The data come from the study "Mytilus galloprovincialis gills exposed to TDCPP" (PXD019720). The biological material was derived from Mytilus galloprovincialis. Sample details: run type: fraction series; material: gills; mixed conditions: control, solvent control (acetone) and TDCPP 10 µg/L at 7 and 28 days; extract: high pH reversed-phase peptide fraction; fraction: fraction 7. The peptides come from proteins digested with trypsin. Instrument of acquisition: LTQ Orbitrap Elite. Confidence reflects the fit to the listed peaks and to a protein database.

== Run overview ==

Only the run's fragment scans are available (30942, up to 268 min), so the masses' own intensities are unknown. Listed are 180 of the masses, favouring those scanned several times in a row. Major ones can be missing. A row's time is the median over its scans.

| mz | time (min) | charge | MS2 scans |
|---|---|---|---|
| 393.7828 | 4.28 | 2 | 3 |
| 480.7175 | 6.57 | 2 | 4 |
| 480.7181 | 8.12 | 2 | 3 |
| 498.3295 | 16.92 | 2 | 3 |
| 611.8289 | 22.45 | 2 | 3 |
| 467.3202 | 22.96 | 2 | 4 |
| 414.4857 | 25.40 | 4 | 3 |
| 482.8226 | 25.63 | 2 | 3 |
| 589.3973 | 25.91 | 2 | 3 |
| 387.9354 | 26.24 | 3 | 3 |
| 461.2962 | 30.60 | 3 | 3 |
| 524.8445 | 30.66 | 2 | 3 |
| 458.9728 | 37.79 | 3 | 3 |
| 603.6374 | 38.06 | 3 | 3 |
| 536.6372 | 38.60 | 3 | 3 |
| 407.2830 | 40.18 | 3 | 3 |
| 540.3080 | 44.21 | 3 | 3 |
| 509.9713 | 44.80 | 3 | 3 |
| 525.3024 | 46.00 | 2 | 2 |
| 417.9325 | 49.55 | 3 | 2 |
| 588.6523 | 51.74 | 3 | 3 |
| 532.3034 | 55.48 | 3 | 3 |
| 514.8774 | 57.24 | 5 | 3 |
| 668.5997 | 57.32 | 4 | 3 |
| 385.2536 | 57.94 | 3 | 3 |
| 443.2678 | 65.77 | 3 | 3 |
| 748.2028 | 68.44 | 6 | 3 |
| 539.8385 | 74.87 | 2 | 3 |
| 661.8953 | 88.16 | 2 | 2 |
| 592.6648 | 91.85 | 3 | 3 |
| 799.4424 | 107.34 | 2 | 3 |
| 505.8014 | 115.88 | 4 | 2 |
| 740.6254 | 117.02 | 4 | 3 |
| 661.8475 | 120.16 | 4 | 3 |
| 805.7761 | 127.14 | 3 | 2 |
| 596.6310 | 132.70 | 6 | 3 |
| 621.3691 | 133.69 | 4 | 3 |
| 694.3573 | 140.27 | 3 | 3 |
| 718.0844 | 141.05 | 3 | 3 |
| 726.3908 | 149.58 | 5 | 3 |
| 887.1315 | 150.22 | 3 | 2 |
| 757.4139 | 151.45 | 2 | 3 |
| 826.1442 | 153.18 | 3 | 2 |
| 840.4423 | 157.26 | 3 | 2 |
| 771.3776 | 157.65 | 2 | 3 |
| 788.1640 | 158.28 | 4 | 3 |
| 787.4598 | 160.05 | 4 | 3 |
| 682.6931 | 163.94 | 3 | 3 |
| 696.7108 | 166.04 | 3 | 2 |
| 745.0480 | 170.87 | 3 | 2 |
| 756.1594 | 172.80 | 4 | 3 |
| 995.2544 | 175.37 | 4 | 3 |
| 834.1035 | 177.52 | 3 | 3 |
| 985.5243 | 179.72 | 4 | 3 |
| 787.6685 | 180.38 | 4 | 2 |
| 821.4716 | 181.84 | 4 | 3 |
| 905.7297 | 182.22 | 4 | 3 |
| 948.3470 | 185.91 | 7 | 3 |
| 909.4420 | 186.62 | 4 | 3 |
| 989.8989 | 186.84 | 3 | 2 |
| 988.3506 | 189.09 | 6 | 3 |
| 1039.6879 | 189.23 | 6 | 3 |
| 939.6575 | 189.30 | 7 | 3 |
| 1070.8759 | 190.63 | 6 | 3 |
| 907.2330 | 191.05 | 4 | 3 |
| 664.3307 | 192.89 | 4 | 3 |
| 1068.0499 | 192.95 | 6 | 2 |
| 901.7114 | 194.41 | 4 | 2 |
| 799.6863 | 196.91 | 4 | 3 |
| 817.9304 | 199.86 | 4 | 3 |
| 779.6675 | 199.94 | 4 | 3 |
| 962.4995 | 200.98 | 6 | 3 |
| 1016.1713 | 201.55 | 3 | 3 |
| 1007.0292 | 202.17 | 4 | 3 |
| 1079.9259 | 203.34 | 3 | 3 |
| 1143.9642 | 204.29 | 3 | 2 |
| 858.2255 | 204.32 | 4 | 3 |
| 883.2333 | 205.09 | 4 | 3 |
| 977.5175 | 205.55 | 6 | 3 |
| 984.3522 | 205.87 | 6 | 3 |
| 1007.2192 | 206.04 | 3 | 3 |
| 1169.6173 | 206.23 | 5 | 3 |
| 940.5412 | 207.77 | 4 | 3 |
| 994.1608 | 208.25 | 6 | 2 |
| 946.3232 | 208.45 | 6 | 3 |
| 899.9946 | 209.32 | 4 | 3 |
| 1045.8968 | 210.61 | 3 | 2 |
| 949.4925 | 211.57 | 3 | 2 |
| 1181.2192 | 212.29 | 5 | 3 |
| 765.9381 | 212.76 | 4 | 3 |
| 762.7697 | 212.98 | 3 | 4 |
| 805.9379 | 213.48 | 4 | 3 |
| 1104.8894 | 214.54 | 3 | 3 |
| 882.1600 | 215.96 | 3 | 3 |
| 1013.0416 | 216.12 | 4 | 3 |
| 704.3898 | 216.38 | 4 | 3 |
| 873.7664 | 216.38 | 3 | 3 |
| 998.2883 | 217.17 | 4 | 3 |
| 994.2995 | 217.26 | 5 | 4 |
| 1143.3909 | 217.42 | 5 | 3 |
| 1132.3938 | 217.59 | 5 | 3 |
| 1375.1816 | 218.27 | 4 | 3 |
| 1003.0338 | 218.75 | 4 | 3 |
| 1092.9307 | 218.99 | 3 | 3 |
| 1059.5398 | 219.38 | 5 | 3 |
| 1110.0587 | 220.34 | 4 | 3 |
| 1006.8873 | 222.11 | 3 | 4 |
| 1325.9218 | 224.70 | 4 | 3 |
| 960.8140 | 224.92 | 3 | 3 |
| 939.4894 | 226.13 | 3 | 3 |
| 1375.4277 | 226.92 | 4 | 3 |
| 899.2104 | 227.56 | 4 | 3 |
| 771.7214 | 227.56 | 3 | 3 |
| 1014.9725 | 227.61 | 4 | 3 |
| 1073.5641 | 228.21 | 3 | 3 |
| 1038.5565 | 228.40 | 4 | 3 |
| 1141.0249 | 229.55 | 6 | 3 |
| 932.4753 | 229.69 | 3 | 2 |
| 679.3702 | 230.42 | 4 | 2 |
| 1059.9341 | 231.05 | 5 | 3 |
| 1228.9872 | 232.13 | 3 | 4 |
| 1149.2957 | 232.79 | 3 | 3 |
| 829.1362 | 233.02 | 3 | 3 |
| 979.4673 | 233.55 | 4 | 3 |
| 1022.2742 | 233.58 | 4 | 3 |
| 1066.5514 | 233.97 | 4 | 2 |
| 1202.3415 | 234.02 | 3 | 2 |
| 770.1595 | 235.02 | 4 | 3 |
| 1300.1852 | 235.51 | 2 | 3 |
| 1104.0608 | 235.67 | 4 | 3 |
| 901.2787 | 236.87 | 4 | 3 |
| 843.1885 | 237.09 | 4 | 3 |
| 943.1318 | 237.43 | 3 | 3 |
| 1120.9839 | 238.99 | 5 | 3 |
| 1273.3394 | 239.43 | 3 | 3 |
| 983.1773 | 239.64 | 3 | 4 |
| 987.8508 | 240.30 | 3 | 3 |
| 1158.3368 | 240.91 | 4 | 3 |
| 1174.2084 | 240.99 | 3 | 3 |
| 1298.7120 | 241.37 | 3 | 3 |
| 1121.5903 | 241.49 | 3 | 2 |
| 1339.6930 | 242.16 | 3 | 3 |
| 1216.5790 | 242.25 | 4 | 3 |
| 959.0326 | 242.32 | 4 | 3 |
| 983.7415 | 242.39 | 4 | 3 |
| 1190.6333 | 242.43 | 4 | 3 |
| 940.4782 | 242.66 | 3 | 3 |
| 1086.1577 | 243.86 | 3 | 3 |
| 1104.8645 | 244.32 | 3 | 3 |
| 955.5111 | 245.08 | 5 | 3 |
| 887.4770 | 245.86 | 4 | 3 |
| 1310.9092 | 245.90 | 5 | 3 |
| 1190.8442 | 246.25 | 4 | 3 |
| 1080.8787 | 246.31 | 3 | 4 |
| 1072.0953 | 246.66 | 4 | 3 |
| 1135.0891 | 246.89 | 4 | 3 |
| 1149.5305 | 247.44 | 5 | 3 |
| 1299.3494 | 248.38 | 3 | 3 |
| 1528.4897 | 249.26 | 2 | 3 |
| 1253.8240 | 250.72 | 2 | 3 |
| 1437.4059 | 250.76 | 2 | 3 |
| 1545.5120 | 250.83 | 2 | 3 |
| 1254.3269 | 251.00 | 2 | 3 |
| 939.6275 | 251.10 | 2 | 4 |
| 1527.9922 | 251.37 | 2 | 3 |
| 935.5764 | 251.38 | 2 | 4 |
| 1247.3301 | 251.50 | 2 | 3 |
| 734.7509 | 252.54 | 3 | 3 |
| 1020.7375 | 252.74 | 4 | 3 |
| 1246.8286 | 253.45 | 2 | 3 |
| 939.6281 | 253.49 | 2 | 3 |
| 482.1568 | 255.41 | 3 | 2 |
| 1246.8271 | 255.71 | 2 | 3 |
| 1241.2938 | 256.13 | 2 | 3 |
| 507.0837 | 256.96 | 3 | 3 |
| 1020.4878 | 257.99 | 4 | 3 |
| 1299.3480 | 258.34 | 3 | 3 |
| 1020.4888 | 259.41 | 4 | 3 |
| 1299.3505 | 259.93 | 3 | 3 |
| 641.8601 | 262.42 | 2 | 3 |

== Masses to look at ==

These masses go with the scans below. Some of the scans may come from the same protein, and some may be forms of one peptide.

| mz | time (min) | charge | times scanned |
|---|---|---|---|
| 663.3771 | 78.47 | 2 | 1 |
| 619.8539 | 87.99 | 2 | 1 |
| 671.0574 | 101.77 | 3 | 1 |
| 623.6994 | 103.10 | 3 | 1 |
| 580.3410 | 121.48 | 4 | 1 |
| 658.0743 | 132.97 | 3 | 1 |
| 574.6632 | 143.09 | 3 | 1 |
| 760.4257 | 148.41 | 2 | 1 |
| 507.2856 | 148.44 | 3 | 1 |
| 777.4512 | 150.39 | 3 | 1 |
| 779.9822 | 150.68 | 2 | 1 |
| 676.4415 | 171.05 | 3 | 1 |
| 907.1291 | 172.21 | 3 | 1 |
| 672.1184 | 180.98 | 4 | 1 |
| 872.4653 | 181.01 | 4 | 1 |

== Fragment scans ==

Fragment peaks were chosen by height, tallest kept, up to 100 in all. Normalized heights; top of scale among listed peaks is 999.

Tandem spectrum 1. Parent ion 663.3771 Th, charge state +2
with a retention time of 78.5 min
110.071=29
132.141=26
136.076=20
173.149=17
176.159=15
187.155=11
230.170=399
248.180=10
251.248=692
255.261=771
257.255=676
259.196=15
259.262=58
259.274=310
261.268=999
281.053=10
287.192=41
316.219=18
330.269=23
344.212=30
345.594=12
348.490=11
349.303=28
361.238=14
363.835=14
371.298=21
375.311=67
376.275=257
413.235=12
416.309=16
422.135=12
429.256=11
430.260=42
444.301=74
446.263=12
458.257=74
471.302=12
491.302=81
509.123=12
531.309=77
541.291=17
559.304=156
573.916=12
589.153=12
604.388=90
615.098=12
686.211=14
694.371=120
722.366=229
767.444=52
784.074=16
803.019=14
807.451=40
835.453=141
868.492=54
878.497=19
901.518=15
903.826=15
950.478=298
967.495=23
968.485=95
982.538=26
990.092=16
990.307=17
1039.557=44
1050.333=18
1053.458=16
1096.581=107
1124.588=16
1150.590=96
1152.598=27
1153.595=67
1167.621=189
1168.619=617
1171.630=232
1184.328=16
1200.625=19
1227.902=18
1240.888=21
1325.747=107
Possible peptides: {"[TMT6plex]-GGNTYLDK[TMT6plex]": "confident, 99%"}
Protein: VWFA domain-containing protein (MGAL_10B052808, A0A8B6CB10)
Assignments:
intact tag	230.170
b7	950.478
y1	376.275
b5	722.366
b4	559.304
b6	835.453
a5	694.371
precursor	1325.747
y3	604.388
y2	491.302
a4	531.309
b3	458.257
y5	868.492
y4	767.444
y7	1039.557
a3	430.260
b1	287.192
a6	807.451
b2	344.212
y6	982.538
immonium Y	136.076
a2	316.219
b4-H2O	541.291
a1	259.196

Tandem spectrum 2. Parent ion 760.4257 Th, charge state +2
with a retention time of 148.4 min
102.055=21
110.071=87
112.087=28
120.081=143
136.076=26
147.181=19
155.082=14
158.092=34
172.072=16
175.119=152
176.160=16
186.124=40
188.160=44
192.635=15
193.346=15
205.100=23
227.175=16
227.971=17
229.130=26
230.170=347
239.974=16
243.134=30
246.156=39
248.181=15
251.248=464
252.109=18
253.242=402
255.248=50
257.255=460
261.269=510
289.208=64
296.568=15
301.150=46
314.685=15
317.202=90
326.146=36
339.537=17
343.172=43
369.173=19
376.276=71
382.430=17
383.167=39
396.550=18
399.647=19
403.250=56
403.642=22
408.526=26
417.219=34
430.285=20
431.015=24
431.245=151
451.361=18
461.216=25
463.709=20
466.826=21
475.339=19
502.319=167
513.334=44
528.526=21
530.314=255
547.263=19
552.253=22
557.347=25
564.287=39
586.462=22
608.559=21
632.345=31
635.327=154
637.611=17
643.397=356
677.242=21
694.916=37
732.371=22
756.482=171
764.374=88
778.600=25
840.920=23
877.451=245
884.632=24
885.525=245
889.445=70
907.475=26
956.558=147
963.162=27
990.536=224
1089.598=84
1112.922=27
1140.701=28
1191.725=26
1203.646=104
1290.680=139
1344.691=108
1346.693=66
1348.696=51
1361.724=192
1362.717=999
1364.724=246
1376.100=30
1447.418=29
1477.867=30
Possible peptides: {"[TMT6plex]-SNVILEAFGNAR": "confident, 99%"}
Protein: Myosin I (MGAL_10B026150, A0A8B6C0N6)
Assignments:
b4	643.397
intact tag	230.170
b3	530.314
b6	885.525
y8	877.451
y9	990.536
b5	756.482
a3	502.319
y6	635.327
y1	175.119
b2	431.245
b7	956.558
immonium F	120.081
y11	1203.646
b1	317.202
y7	764.374
y10	1089.598
a1	289.208
a2	403.250
y3-NH3	343.172
y2	246.156
y5	564.287
y4	417.219
y1-NH3	158.092
immonium R-NH3	112.087
y2-NH3	229.130
immonium E	102.055
y5-NH3	547.263

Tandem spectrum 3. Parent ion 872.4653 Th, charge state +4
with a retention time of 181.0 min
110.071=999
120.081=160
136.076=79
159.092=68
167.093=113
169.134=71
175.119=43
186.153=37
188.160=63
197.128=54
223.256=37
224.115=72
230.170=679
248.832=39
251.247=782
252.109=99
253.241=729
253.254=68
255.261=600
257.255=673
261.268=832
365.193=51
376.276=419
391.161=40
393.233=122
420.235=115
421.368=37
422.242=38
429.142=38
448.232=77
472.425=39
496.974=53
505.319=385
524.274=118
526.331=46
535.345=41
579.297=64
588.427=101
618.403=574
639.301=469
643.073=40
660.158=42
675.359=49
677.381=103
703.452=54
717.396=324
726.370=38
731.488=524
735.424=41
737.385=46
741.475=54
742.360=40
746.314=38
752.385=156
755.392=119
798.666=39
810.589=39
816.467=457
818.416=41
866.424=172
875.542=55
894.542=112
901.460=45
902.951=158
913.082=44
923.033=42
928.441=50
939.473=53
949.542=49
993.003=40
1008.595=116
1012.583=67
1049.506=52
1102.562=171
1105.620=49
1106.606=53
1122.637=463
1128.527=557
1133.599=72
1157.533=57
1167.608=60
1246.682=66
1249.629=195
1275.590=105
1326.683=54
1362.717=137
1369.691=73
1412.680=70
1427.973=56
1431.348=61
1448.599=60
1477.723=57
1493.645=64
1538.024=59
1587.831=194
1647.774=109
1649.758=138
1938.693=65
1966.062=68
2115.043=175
Possible peptides: {"[TMT6plex]-YMDINFDFK[TMT6plex]GDPVGGHINNYLLEK[TMT6plex]": "confident, 99%"}
Protein: Myosin I (MGAL_10B026150, A0A8B6C0N6)
Assignments:
immonium H	110.071
intact tag	230.170
y3	618.403
b7	1128.527
y4	731.488
b3	639.301
y7	1122.637
y1	376.276
y2	505.319
b15	2115.043
b5	866.424
immonium F	120.081
b11^2+	902.951
b4	752.385
b1	393.233
b2	524.274
y6	1008.595
y5	894.542
b8	1275.590
int DFK[TMT6plex]G	677.381
int GGH	252.109
immonium Y	136.076
int PVGGH	448.232
int HIN	365.193
y7-NH3	1105.620

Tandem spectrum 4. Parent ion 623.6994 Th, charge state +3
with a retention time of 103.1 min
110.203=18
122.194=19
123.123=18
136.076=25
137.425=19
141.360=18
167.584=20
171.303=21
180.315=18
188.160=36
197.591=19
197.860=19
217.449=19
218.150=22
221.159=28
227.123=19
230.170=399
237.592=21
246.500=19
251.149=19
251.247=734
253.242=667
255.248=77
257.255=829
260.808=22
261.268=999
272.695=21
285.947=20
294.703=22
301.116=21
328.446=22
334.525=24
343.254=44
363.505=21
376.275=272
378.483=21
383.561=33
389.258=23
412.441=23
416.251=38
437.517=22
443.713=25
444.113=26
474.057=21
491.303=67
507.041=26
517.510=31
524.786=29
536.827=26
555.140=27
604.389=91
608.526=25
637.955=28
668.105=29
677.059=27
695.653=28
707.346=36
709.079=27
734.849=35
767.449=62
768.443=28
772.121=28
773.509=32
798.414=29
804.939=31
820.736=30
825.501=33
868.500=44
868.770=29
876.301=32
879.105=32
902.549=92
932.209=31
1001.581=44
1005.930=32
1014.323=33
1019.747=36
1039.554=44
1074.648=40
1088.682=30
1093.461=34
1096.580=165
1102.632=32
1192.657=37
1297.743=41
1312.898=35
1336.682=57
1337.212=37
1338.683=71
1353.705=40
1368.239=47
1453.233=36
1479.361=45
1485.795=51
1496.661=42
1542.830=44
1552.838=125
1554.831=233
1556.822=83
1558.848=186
Compared with scan 1, the neutral mass is about 543.34 Da heavier. Recurring here: scan 1's y1, y2, y3, y4, y5 and y7. Shifted by that mass: that scan's b3 to 1001.581 (b5 here), b4 to 1102.632 (b6 here).
Possible peptides: {"[TMT6plex]-WK[TMT6plex]GGNTYLDK[TMT6plex]": "probable, 90%"}
Protein: VWFA domain-containing protein (MGAL_10B052808, A0A8B6CB10)
Assignments:
intact tag	230.170
y1	376.275
y8	1096.580
y3	604.389
y2	491.303
y4	767.449
y7	1039.554
b5	1001.581
y5	868.500
a6	1074.648
b1	416.251
b2	773.509
b6	1102.632
immonium Y	136.076

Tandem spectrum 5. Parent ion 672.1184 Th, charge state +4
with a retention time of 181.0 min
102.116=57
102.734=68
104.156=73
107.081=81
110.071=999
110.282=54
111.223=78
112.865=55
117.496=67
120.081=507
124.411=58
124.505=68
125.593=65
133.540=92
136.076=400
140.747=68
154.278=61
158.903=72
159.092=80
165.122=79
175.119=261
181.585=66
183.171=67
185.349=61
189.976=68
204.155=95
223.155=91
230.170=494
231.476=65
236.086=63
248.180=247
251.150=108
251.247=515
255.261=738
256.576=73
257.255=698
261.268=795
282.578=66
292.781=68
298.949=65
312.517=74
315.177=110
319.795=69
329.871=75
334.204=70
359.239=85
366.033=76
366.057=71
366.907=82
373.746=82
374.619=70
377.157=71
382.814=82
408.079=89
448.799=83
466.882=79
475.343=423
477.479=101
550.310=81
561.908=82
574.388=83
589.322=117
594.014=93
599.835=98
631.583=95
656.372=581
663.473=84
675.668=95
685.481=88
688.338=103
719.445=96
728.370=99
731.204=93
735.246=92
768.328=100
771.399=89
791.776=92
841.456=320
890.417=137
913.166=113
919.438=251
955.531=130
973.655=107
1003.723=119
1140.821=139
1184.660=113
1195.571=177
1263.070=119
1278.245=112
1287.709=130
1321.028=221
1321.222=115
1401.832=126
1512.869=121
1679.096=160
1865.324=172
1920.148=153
Possible peptides: {"LHSLNYLLFAIGVGPYRDPAELAR": "possible, 55%", "other": "possible, 45%"}
Protein: VWFA domain-containing protein (MGAL_10B052808, A0A8B6CB10), if the peptide is right
Assignments:
immonium H	110.071
y6	656.372
immonium F	120.081
immonium Y	136.076
b7	841.456
y1	175.119
b2	251.150
b6	728.370
a2	223.155
y7	771.399
y3	359.239

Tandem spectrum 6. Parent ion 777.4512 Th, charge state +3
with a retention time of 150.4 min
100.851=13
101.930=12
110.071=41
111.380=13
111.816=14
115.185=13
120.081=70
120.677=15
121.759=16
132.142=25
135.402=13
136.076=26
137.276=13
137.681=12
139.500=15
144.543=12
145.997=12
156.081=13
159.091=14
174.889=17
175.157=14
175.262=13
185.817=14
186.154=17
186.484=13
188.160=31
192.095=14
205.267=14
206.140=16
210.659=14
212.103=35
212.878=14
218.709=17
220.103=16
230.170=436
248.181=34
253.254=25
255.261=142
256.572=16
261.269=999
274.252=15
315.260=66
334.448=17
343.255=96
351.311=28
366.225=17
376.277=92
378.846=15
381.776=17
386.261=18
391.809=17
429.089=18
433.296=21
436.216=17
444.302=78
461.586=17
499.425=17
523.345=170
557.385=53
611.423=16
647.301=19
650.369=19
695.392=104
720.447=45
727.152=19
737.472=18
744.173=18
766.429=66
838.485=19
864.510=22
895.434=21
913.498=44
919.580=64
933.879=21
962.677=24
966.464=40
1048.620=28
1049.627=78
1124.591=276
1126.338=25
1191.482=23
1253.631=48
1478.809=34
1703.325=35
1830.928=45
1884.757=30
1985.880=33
Possible peptides: {"[TMT6plex]-ITLYK[TMT6plex]EPNFAGDFK[TMT6plex]": "confident, 99%"}
Protein: Beta/gamma crystallin 'Greek key' domain-containing protein (MGAL_10B033227, A0A8B6BM04)
Assignments:
intact tag	230.170
y8	1124.591
y2	523.345
y4	695.392
b1	343.255
y1	376.277
b2	444.302
immonium F	120.081
y5	766.429
a1	315.260
b3	557.385
y9	1253.631
b4	720.447
y6	913.498
immonium Y	136.076
b11-NH3^2+	838.485
int YK[TMT6plex]E	650.369

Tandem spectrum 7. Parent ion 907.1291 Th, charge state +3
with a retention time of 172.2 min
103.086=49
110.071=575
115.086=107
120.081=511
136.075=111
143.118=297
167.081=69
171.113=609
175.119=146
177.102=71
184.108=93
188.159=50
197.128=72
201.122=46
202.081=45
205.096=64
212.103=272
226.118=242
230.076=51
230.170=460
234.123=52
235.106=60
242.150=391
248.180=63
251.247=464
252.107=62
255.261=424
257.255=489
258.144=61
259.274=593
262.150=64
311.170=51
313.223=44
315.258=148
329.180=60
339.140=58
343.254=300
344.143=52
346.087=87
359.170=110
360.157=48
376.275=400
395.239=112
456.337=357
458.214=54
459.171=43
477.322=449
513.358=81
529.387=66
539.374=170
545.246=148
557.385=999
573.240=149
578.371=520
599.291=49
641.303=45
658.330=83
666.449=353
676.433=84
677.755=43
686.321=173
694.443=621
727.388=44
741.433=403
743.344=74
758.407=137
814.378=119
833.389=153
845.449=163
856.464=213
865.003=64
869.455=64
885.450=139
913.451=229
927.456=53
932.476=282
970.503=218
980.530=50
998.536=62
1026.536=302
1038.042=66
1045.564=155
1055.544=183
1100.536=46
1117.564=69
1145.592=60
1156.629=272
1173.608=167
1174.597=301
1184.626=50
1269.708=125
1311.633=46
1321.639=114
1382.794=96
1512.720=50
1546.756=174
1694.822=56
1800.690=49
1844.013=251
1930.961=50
Possible peptides: {"VAAVSFSNHLFPQFGFNDYTTK[TMT6plex]": "confident, 99%"}
Protein: VWFA domain-containing protein (MGAL_10B052808, A0A8B6CB10)
Assignments:
b2	171.113
immonium H	110.071
y3	578.371
immonium F	120.081
intact tag	230.170
y2	477.322
y4	741.433
y1	376.275
b3	242.150
b10	1026.536
y8	1174.597
a2	143.118
b9	913.451
y6	970.503
y5	856.464
b11	1173.608
immonium Y	136.075
y7	1117.564
a10	998.536
int AVS	258.144
int AAVS	329.180
int SNH	339.140
y7-NH3	1100.536

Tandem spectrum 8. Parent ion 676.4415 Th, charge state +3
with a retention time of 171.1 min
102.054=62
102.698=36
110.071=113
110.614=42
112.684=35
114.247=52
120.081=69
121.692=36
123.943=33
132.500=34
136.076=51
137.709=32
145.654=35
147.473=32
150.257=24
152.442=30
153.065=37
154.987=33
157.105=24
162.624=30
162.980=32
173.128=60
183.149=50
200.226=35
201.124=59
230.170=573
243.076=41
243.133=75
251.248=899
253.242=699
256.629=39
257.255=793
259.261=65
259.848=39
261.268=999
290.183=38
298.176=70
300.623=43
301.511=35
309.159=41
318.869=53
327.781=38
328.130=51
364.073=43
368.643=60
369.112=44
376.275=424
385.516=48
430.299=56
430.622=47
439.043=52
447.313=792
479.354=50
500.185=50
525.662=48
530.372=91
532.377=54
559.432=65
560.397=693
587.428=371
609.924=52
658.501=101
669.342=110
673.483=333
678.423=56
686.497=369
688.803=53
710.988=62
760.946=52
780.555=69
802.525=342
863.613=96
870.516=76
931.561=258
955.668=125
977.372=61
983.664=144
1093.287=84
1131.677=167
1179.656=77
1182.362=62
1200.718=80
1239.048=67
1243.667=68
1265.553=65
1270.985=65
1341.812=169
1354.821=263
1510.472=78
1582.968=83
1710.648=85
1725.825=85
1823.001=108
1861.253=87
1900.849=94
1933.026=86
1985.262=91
Possible peptides: {"[TMT6plex]-K[TMT6plex]VPLSLEELLAK[TMT6plex]": "confident, 99%"}
Protein: RNA helicase (MGAL_10B073829, A0A8B6G3I6)
Assignments:
y2	447.313
y3	560.397
intact tag	230.170
y1	376.275
b1	587.428
b2	686.497
y5	802.525
y4	673.483
b8	1354.821
y6	931.561
y10	1341.812
y8	1131.677
b5	983.664
a5	955.668
int PLSLEE	669.342
a2	658.501
int PLS	298.176
a1	559.432
immonium E	102.054

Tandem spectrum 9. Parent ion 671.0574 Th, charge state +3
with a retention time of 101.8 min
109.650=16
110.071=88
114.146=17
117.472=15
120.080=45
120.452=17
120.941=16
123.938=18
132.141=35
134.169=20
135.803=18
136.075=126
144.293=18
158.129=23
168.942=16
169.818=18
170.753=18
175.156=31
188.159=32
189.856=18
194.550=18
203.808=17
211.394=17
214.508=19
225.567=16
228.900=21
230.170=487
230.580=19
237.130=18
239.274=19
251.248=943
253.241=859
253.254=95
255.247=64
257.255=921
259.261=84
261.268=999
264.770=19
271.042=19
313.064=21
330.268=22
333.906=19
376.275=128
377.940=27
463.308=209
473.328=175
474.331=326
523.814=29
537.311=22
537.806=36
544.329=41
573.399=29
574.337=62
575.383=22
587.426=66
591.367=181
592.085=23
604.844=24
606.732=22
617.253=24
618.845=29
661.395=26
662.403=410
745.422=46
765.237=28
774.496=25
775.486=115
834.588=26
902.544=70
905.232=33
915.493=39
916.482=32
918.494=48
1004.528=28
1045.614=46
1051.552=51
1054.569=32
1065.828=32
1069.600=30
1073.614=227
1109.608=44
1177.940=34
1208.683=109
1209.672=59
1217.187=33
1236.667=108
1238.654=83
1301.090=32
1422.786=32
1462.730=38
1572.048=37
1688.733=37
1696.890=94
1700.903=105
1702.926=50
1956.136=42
Possible peptides: {"[TMT6plex]-K[TMT6plex]WEGNYLAQSK[TMT6plex]": "confident, 99%"}
Protein: Myosin I (MGAL_10B026150, A0A8B6C0N6)
Assignments:
intact tag	230.170
y4	662.403
b5	1073.614
y2	463.308
y3	591.367
y1	376.275
immonium Y	136.075
y5	775.486
a6	1208.683
b6	1236.667
y9	1238.654
b3	902.544
b1	587.426
y3-NH3	574.337
a5	1045.614
y8	1109.608
b6^2+	618.845
b5^2+	537.311

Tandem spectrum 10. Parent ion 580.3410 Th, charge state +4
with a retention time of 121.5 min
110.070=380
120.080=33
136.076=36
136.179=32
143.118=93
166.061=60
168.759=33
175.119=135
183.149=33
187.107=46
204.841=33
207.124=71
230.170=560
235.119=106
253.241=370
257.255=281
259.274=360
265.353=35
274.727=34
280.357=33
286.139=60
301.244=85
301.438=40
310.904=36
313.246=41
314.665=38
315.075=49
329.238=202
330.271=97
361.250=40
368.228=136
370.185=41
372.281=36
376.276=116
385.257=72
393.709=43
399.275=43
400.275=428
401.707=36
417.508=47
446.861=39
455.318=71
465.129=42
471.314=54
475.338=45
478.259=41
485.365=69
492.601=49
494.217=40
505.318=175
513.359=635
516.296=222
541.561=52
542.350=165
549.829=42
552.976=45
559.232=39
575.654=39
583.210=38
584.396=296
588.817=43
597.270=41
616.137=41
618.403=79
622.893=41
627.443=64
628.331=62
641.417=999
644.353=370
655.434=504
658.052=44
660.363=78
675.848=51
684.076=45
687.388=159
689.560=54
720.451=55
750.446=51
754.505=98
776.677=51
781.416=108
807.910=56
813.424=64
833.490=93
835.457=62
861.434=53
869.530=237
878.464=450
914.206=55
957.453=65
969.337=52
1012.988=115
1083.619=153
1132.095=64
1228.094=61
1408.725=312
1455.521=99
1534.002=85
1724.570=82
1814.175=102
Possible peptides: {"[TMT6plex]-VALAGIDVDK[TMT6plex]PHQMPLR": "confident, 99%"}
Protein: Protein disulfide isomerase family A, member 5 (MGAL_10B065086, A0A8B6DHP6)
Assignments:
b5	641.417
b3	513.359
intact tag	230.170
y7	878.464
b2	400.275
immonium H	110.070
y5	644.353
b4	584.396
b7	869.530
y4	516.296
b1	329.238
int DVDK[TMT6plex]	687.388
b9	1083.619
y3-NH3	368.228
y1	175.119
y6	781.416
int PH	235.119
b6	754.505
a1	301.244
y3	385.257
int PH-CO	207.124
int K[TMT6plex]P	455.318
a3	485.365
int GID	286.139
y7-NH3	861.434
int PHQM	494.217
a2	372.281

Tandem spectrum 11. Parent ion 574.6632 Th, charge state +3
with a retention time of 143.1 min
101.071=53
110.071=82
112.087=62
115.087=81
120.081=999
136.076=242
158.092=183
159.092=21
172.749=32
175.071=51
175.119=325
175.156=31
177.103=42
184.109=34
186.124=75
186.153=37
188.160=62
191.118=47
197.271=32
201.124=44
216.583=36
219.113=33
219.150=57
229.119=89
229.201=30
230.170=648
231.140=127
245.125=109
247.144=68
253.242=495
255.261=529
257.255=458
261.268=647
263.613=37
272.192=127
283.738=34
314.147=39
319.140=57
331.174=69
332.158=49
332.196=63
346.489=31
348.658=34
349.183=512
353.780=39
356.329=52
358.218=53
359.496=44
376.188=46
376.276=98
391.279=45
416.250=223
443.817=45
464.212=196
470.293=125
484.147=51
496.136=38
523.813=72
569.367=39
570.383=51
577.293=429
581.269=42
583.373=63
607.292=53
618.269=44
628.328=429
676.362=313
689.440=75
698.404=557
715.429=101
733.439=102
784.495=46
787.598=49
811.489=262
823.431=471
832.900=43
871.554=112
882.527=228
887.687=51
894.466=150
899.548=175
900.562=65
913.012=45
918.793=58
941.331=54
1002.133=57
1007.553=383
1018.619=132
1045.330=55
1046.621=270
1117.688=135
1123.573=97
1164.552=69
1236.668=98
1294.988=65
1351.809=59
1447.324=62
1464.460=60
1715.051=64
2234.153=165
Possible peptides: {"[TMT6plex]-TRIDLAFVIDSSR": "confident, 99%"}
Protein: VWFA domain-containing protein (MGAL_10B052808, A0A8B6CB10)
Assignments:
immonium F	120.081
intact tag	230.170
b4-NH3	698.404
y3	349.183
y7	823.431
y5	577.293
y9	1007.553
y1	175.119
y6	676.362
b7	1046.621
b5-NH3	811.489
b6-NH3	882.527
y4	464.212
y1-NH3	158.092
b6	899.548
y8	894.466
a7	1018.619
b2-NH3	470.293
a6	871.554
y2-NH3	245.125
b4	715.429
int ID	229.119
b7^2+	523.813
y3-H2O	331.174
int FV	247.144
int LAF	332.196
b3-NH3	583.373
immonium R-NH3	112.087
int FV-CO	219.150
b4^2+	358.218
int SS	175.071
y3-NH3	332.158
int AF-CO	191.118
int ID-CO	201.124
int AF	219.113

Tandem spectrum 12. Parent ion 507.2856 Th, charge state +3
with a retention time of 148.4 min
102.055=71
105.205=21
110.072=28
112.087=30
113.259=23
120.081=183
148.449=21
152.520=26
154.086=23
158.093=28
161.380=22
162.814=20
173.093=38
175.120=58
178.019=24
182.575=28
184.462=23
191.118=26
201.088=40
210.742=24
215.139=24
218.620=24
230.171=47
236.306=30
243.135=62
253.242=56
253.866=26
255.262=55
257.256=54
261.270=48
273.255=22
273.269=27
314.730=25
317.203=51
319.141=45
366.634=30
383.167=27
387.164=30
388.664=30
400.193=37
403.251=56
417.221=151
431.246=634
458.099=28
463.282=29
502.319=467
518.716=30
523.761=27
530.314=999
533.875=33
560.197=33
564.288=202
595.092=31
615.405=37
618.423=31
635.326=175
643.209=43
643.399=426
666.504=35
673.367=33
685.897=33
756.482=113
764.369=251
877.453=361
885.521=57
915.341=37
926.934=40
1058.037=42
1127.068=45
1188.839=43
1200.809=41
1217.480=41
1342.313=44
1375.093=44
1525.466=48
The same neutral mass as scan 2, in a different charge state and at about the same time. Recurring here: scan 2's b5, b6, y1, y4, y5, y6, y7 and y8.
Possible peptides: {"[TMT6plex]-SNVILEAFGNAR": "confident, 99%"}
Protein: Myosin I (MGAL_10B026150, A0A8B6C0N6)
Assignments:
b3	530.314
b2	431.246
a3	502.319
b4	643.399
y8	877.453
y7	764.369
y5	564.288
immonium F	120.081
y6	635.326
y4	417.221
b5	756.482
immonium E	102.055
int LE	243.135
y1	175.120
b6	885.521
a2	403.251
b1	317.203
intact tag	230.171
int FGN	319.141
int EA	201.088
int EA-CO	173.093
a4	615.405
y4-NH3	400.193
immonium R-NH3	112.087
y1-NH3	158.093
int LE-CO	215.139

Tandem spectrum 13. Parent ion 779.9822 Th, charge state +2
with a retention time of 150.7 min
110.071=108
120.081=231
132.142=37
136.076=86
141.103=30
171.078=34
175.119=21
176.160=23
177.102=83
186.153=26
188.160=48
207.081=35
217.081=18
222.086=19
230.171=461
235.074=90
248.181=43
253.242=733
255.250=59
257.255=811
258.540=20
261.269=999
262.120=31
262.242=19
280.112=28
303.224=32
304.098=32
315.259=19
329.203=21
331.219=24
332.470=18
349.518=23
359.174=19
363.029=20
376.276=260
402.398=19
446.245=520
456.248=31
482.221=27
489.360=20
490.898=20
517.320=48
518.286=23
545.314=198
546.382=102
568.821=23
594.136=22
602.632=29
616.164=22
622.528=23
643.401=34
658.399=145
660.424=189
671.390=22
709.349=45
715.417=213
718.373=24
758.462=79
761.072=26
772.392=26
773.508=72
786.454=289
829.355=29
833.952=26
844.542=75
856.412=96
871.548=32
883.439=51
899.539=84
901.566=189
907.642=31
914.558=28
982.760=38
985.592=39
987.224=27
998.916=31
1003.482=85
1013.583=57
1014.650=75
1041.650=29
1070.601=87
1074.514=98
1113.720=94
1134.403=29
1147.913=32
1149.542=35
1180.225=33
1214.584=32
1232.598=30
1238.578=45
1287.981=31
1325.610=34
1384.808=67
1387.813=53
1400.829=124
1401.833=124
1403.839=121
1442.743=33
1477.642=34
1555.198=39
Possible peptides: {"[TMT6plex]-TDVLGAINGIK[TMT6plex]": "confident, 99%"}
Protein: VWFA domain-containing protein (MGAL_10B052808, A0A8B6CB10)
Assignments:
b2	446.245
intact tag	230.171
b6	786.454
y1	376.276
b5	715.417
b3	545.314
y4	660.424
y7	901.566
b4	658.399
y3	546.382
y9	1113.720
b9	1070.601
b7	899.539
a6	758.462
y8	1014.650
y6	844.542
y5	773.508
b8	1013.583
a3	517.320
a8	985.592
y4-NH3	643.401
a1	303.224
a7	871.548
b1	331.219
y2	489.360

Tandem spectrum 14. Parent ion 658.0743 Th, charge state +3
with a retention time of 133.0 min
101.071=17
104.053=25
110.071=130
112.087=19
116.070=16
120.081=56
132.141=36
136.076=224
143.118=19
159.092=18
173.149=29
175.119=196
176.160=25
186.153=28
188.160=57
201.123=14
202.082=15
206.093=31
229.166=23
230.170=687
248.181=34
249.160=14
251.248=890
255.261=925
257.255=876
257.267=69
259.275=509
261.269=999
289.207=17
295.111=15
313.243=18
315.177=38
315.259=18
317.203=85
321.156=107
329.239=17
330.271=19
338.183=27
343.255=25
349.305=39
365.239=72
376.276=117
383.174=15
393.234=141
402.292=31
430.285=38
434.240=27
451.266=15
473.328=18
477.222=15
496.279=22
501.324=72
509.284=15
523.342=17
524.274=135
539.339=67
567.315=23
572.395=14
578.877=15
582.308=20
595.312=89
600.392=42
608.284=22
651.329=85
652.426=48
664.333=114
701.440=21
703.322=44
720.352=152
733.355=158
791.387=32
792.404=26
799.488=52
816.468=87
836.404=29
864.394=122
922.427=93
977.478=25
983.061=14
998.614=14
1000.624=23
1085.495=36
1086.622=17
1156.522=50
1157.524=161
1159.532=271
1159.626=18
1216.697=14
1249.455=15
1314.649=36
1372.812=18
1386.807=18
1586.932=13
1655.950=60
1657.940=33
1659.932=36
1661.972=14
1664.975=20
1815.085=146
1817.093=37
Possible peptides: {"[TMT6plex]-SIAVTDK[TMT6plex]FIYK[TMT6plex]": "probable, 90%"}
Protein: Myosin I (MGAL_10B026150, A0A8B6C0N6)
Assignments:
intact tag	230.170
immonium Y	136.076
y1	376.276
b6	816.468
b1	317.203
b3	501.324
y2	539.339
immonium F	120.081
y4	799.488
y3	652.426
b4	600.392
b2	430.285
a2	402.292
b5	701.440
a3	473.328
a1	289.207
y5^2+	578.877
a4	572.395

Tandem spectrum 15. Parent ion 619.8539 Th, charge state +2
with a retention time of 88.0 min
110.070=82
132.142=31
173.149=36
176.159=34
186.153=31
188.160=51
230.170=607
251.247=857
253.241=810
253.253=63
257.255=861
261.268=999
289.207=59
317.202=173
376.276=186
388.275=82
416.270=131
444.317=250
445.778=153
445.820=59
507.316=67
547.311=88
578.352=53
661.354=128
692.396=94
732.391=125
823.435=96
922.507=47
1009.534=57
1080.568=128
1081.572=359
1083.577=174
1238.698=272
Possible peptides: {"[TMT6plex]-SVMNAMK[TMT6plex]": "confident, 99%"}
Protein: Myosin I (MGAL_10B026150, A0A8B6C0N6)
Assignments:
intact tag	230.170
precursor	1238.698
y1	376.276
b1	317.202
b2	416.270
b4	661.354
b5	732.391
y5	823.435
y4	692.396
b3	547.311
a2	388.275
y2	507.316
a1	289.207
y3	578.352
y6	922.507

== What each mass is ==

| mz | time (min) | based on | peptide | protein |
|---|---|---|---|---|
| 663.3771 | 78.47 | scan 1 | [TMT6plex]-GGNTYLDK[TMT6plex] | VWFA domain-containing protein (A0A8B6CB10) |
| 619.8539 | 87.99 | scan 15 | [TMT6plex]-SVMNAMK[TMT6plex] | Myosin I (A0A8B6C0N6) |
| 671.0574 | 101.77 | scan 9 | [TMT6plex]-K[TMT6plex]WEGNYLAQSK[TMT6plex] | Myosin I (A0A8B6C0N6) |
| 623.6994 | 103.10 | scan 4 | [TMT6plex]-WK[TMT6plex]GGNTYLDK[TMT6plex] | VWFA domain-containing protein (A0A8B6CB10) |
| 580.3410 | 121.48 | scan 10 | [TMT6plex]-VALAGIDVDK[TMT6plex]PHQMPLR | Protein disulfide isomerase family A, member 5 (A0A8B6DHP6) |
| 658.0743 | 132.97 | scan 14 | [TMT6plex]-SIAVTDK[TMT6plex]FIYK[TMT6plex] | Myosin I (A0A8B6C0N6) |
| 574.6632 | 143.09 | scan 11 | [TMT6plex]-TRIDLAFVIDSSR | VWFA domain-containing protein (A0A8B6CB10) |
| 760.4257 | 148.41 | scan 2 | [TMT6plex]-SNVILEAFGNAR | Myosin I (A0A8B6C0N6) |
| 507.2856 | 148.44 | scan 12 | [TMT6plex]-SNVILEAFGNAR | Myosin I (A0A8B6C0N6) |
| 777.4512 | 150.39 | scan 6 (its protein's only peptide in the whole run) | [TMT6plex]-ITLYK[TMT6plex]EPNFAGDFK[TMT6plex] | Beta/gamma crystallin 'Greek key' domain-containing protein (A0A8B6BM04) (rests on one peptide) |
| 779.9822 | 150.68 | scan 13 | [TMT6plex]-TDVLGAINGIK[TMT6plex] | VWFA domain-containing protein (A0A8B6CB10) |
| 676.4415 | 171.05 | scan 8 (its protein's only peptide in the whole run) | [TMT6plex]-K[TMT6plex]VPLSLEELLAK[TMT6plex] | RNA helicase (A0A8B6G3I6) (rests on one peptide) |
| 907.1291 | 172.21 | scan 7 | VAAVSFSNHLFPQFGFNDYTTK[TMT6plex] | VWFA domain-containing protein (A0A8B6CB10) |
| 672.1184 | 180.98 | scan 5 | LHSLNYLLFAIGVGPYRDPAELAR (uncertain) | VWFA domain-containing protein (A0A8B6CB10), if the peptide is right |
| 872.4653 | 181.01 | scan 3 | [TMT6plex]-YMDINFDFK[TMT6plex]GDPVGGHINNYLLEK[TMT6plex] | Myosin I (A0A8B6C0N6) |

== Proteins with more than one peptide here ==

- Scans 1, 4, 7, 11 and 13: 5 peptides of VWFA domain-containing protein (MGAL_10B052808, A0A8B6CB10). These scans cover residues 34-46, 76-108 and 334-343 of its 443 residues. Scan 5 may belong here too.
- Scans 2, 3, 9, 12, 14 and 15: 5 peptides of Myosin I (MGAL_10B026150, A0A8B6C0N6). These scans cover residues 855-866, 879-902, 964-970, 1538-1548 and 1591-1601 of its 1721 residues.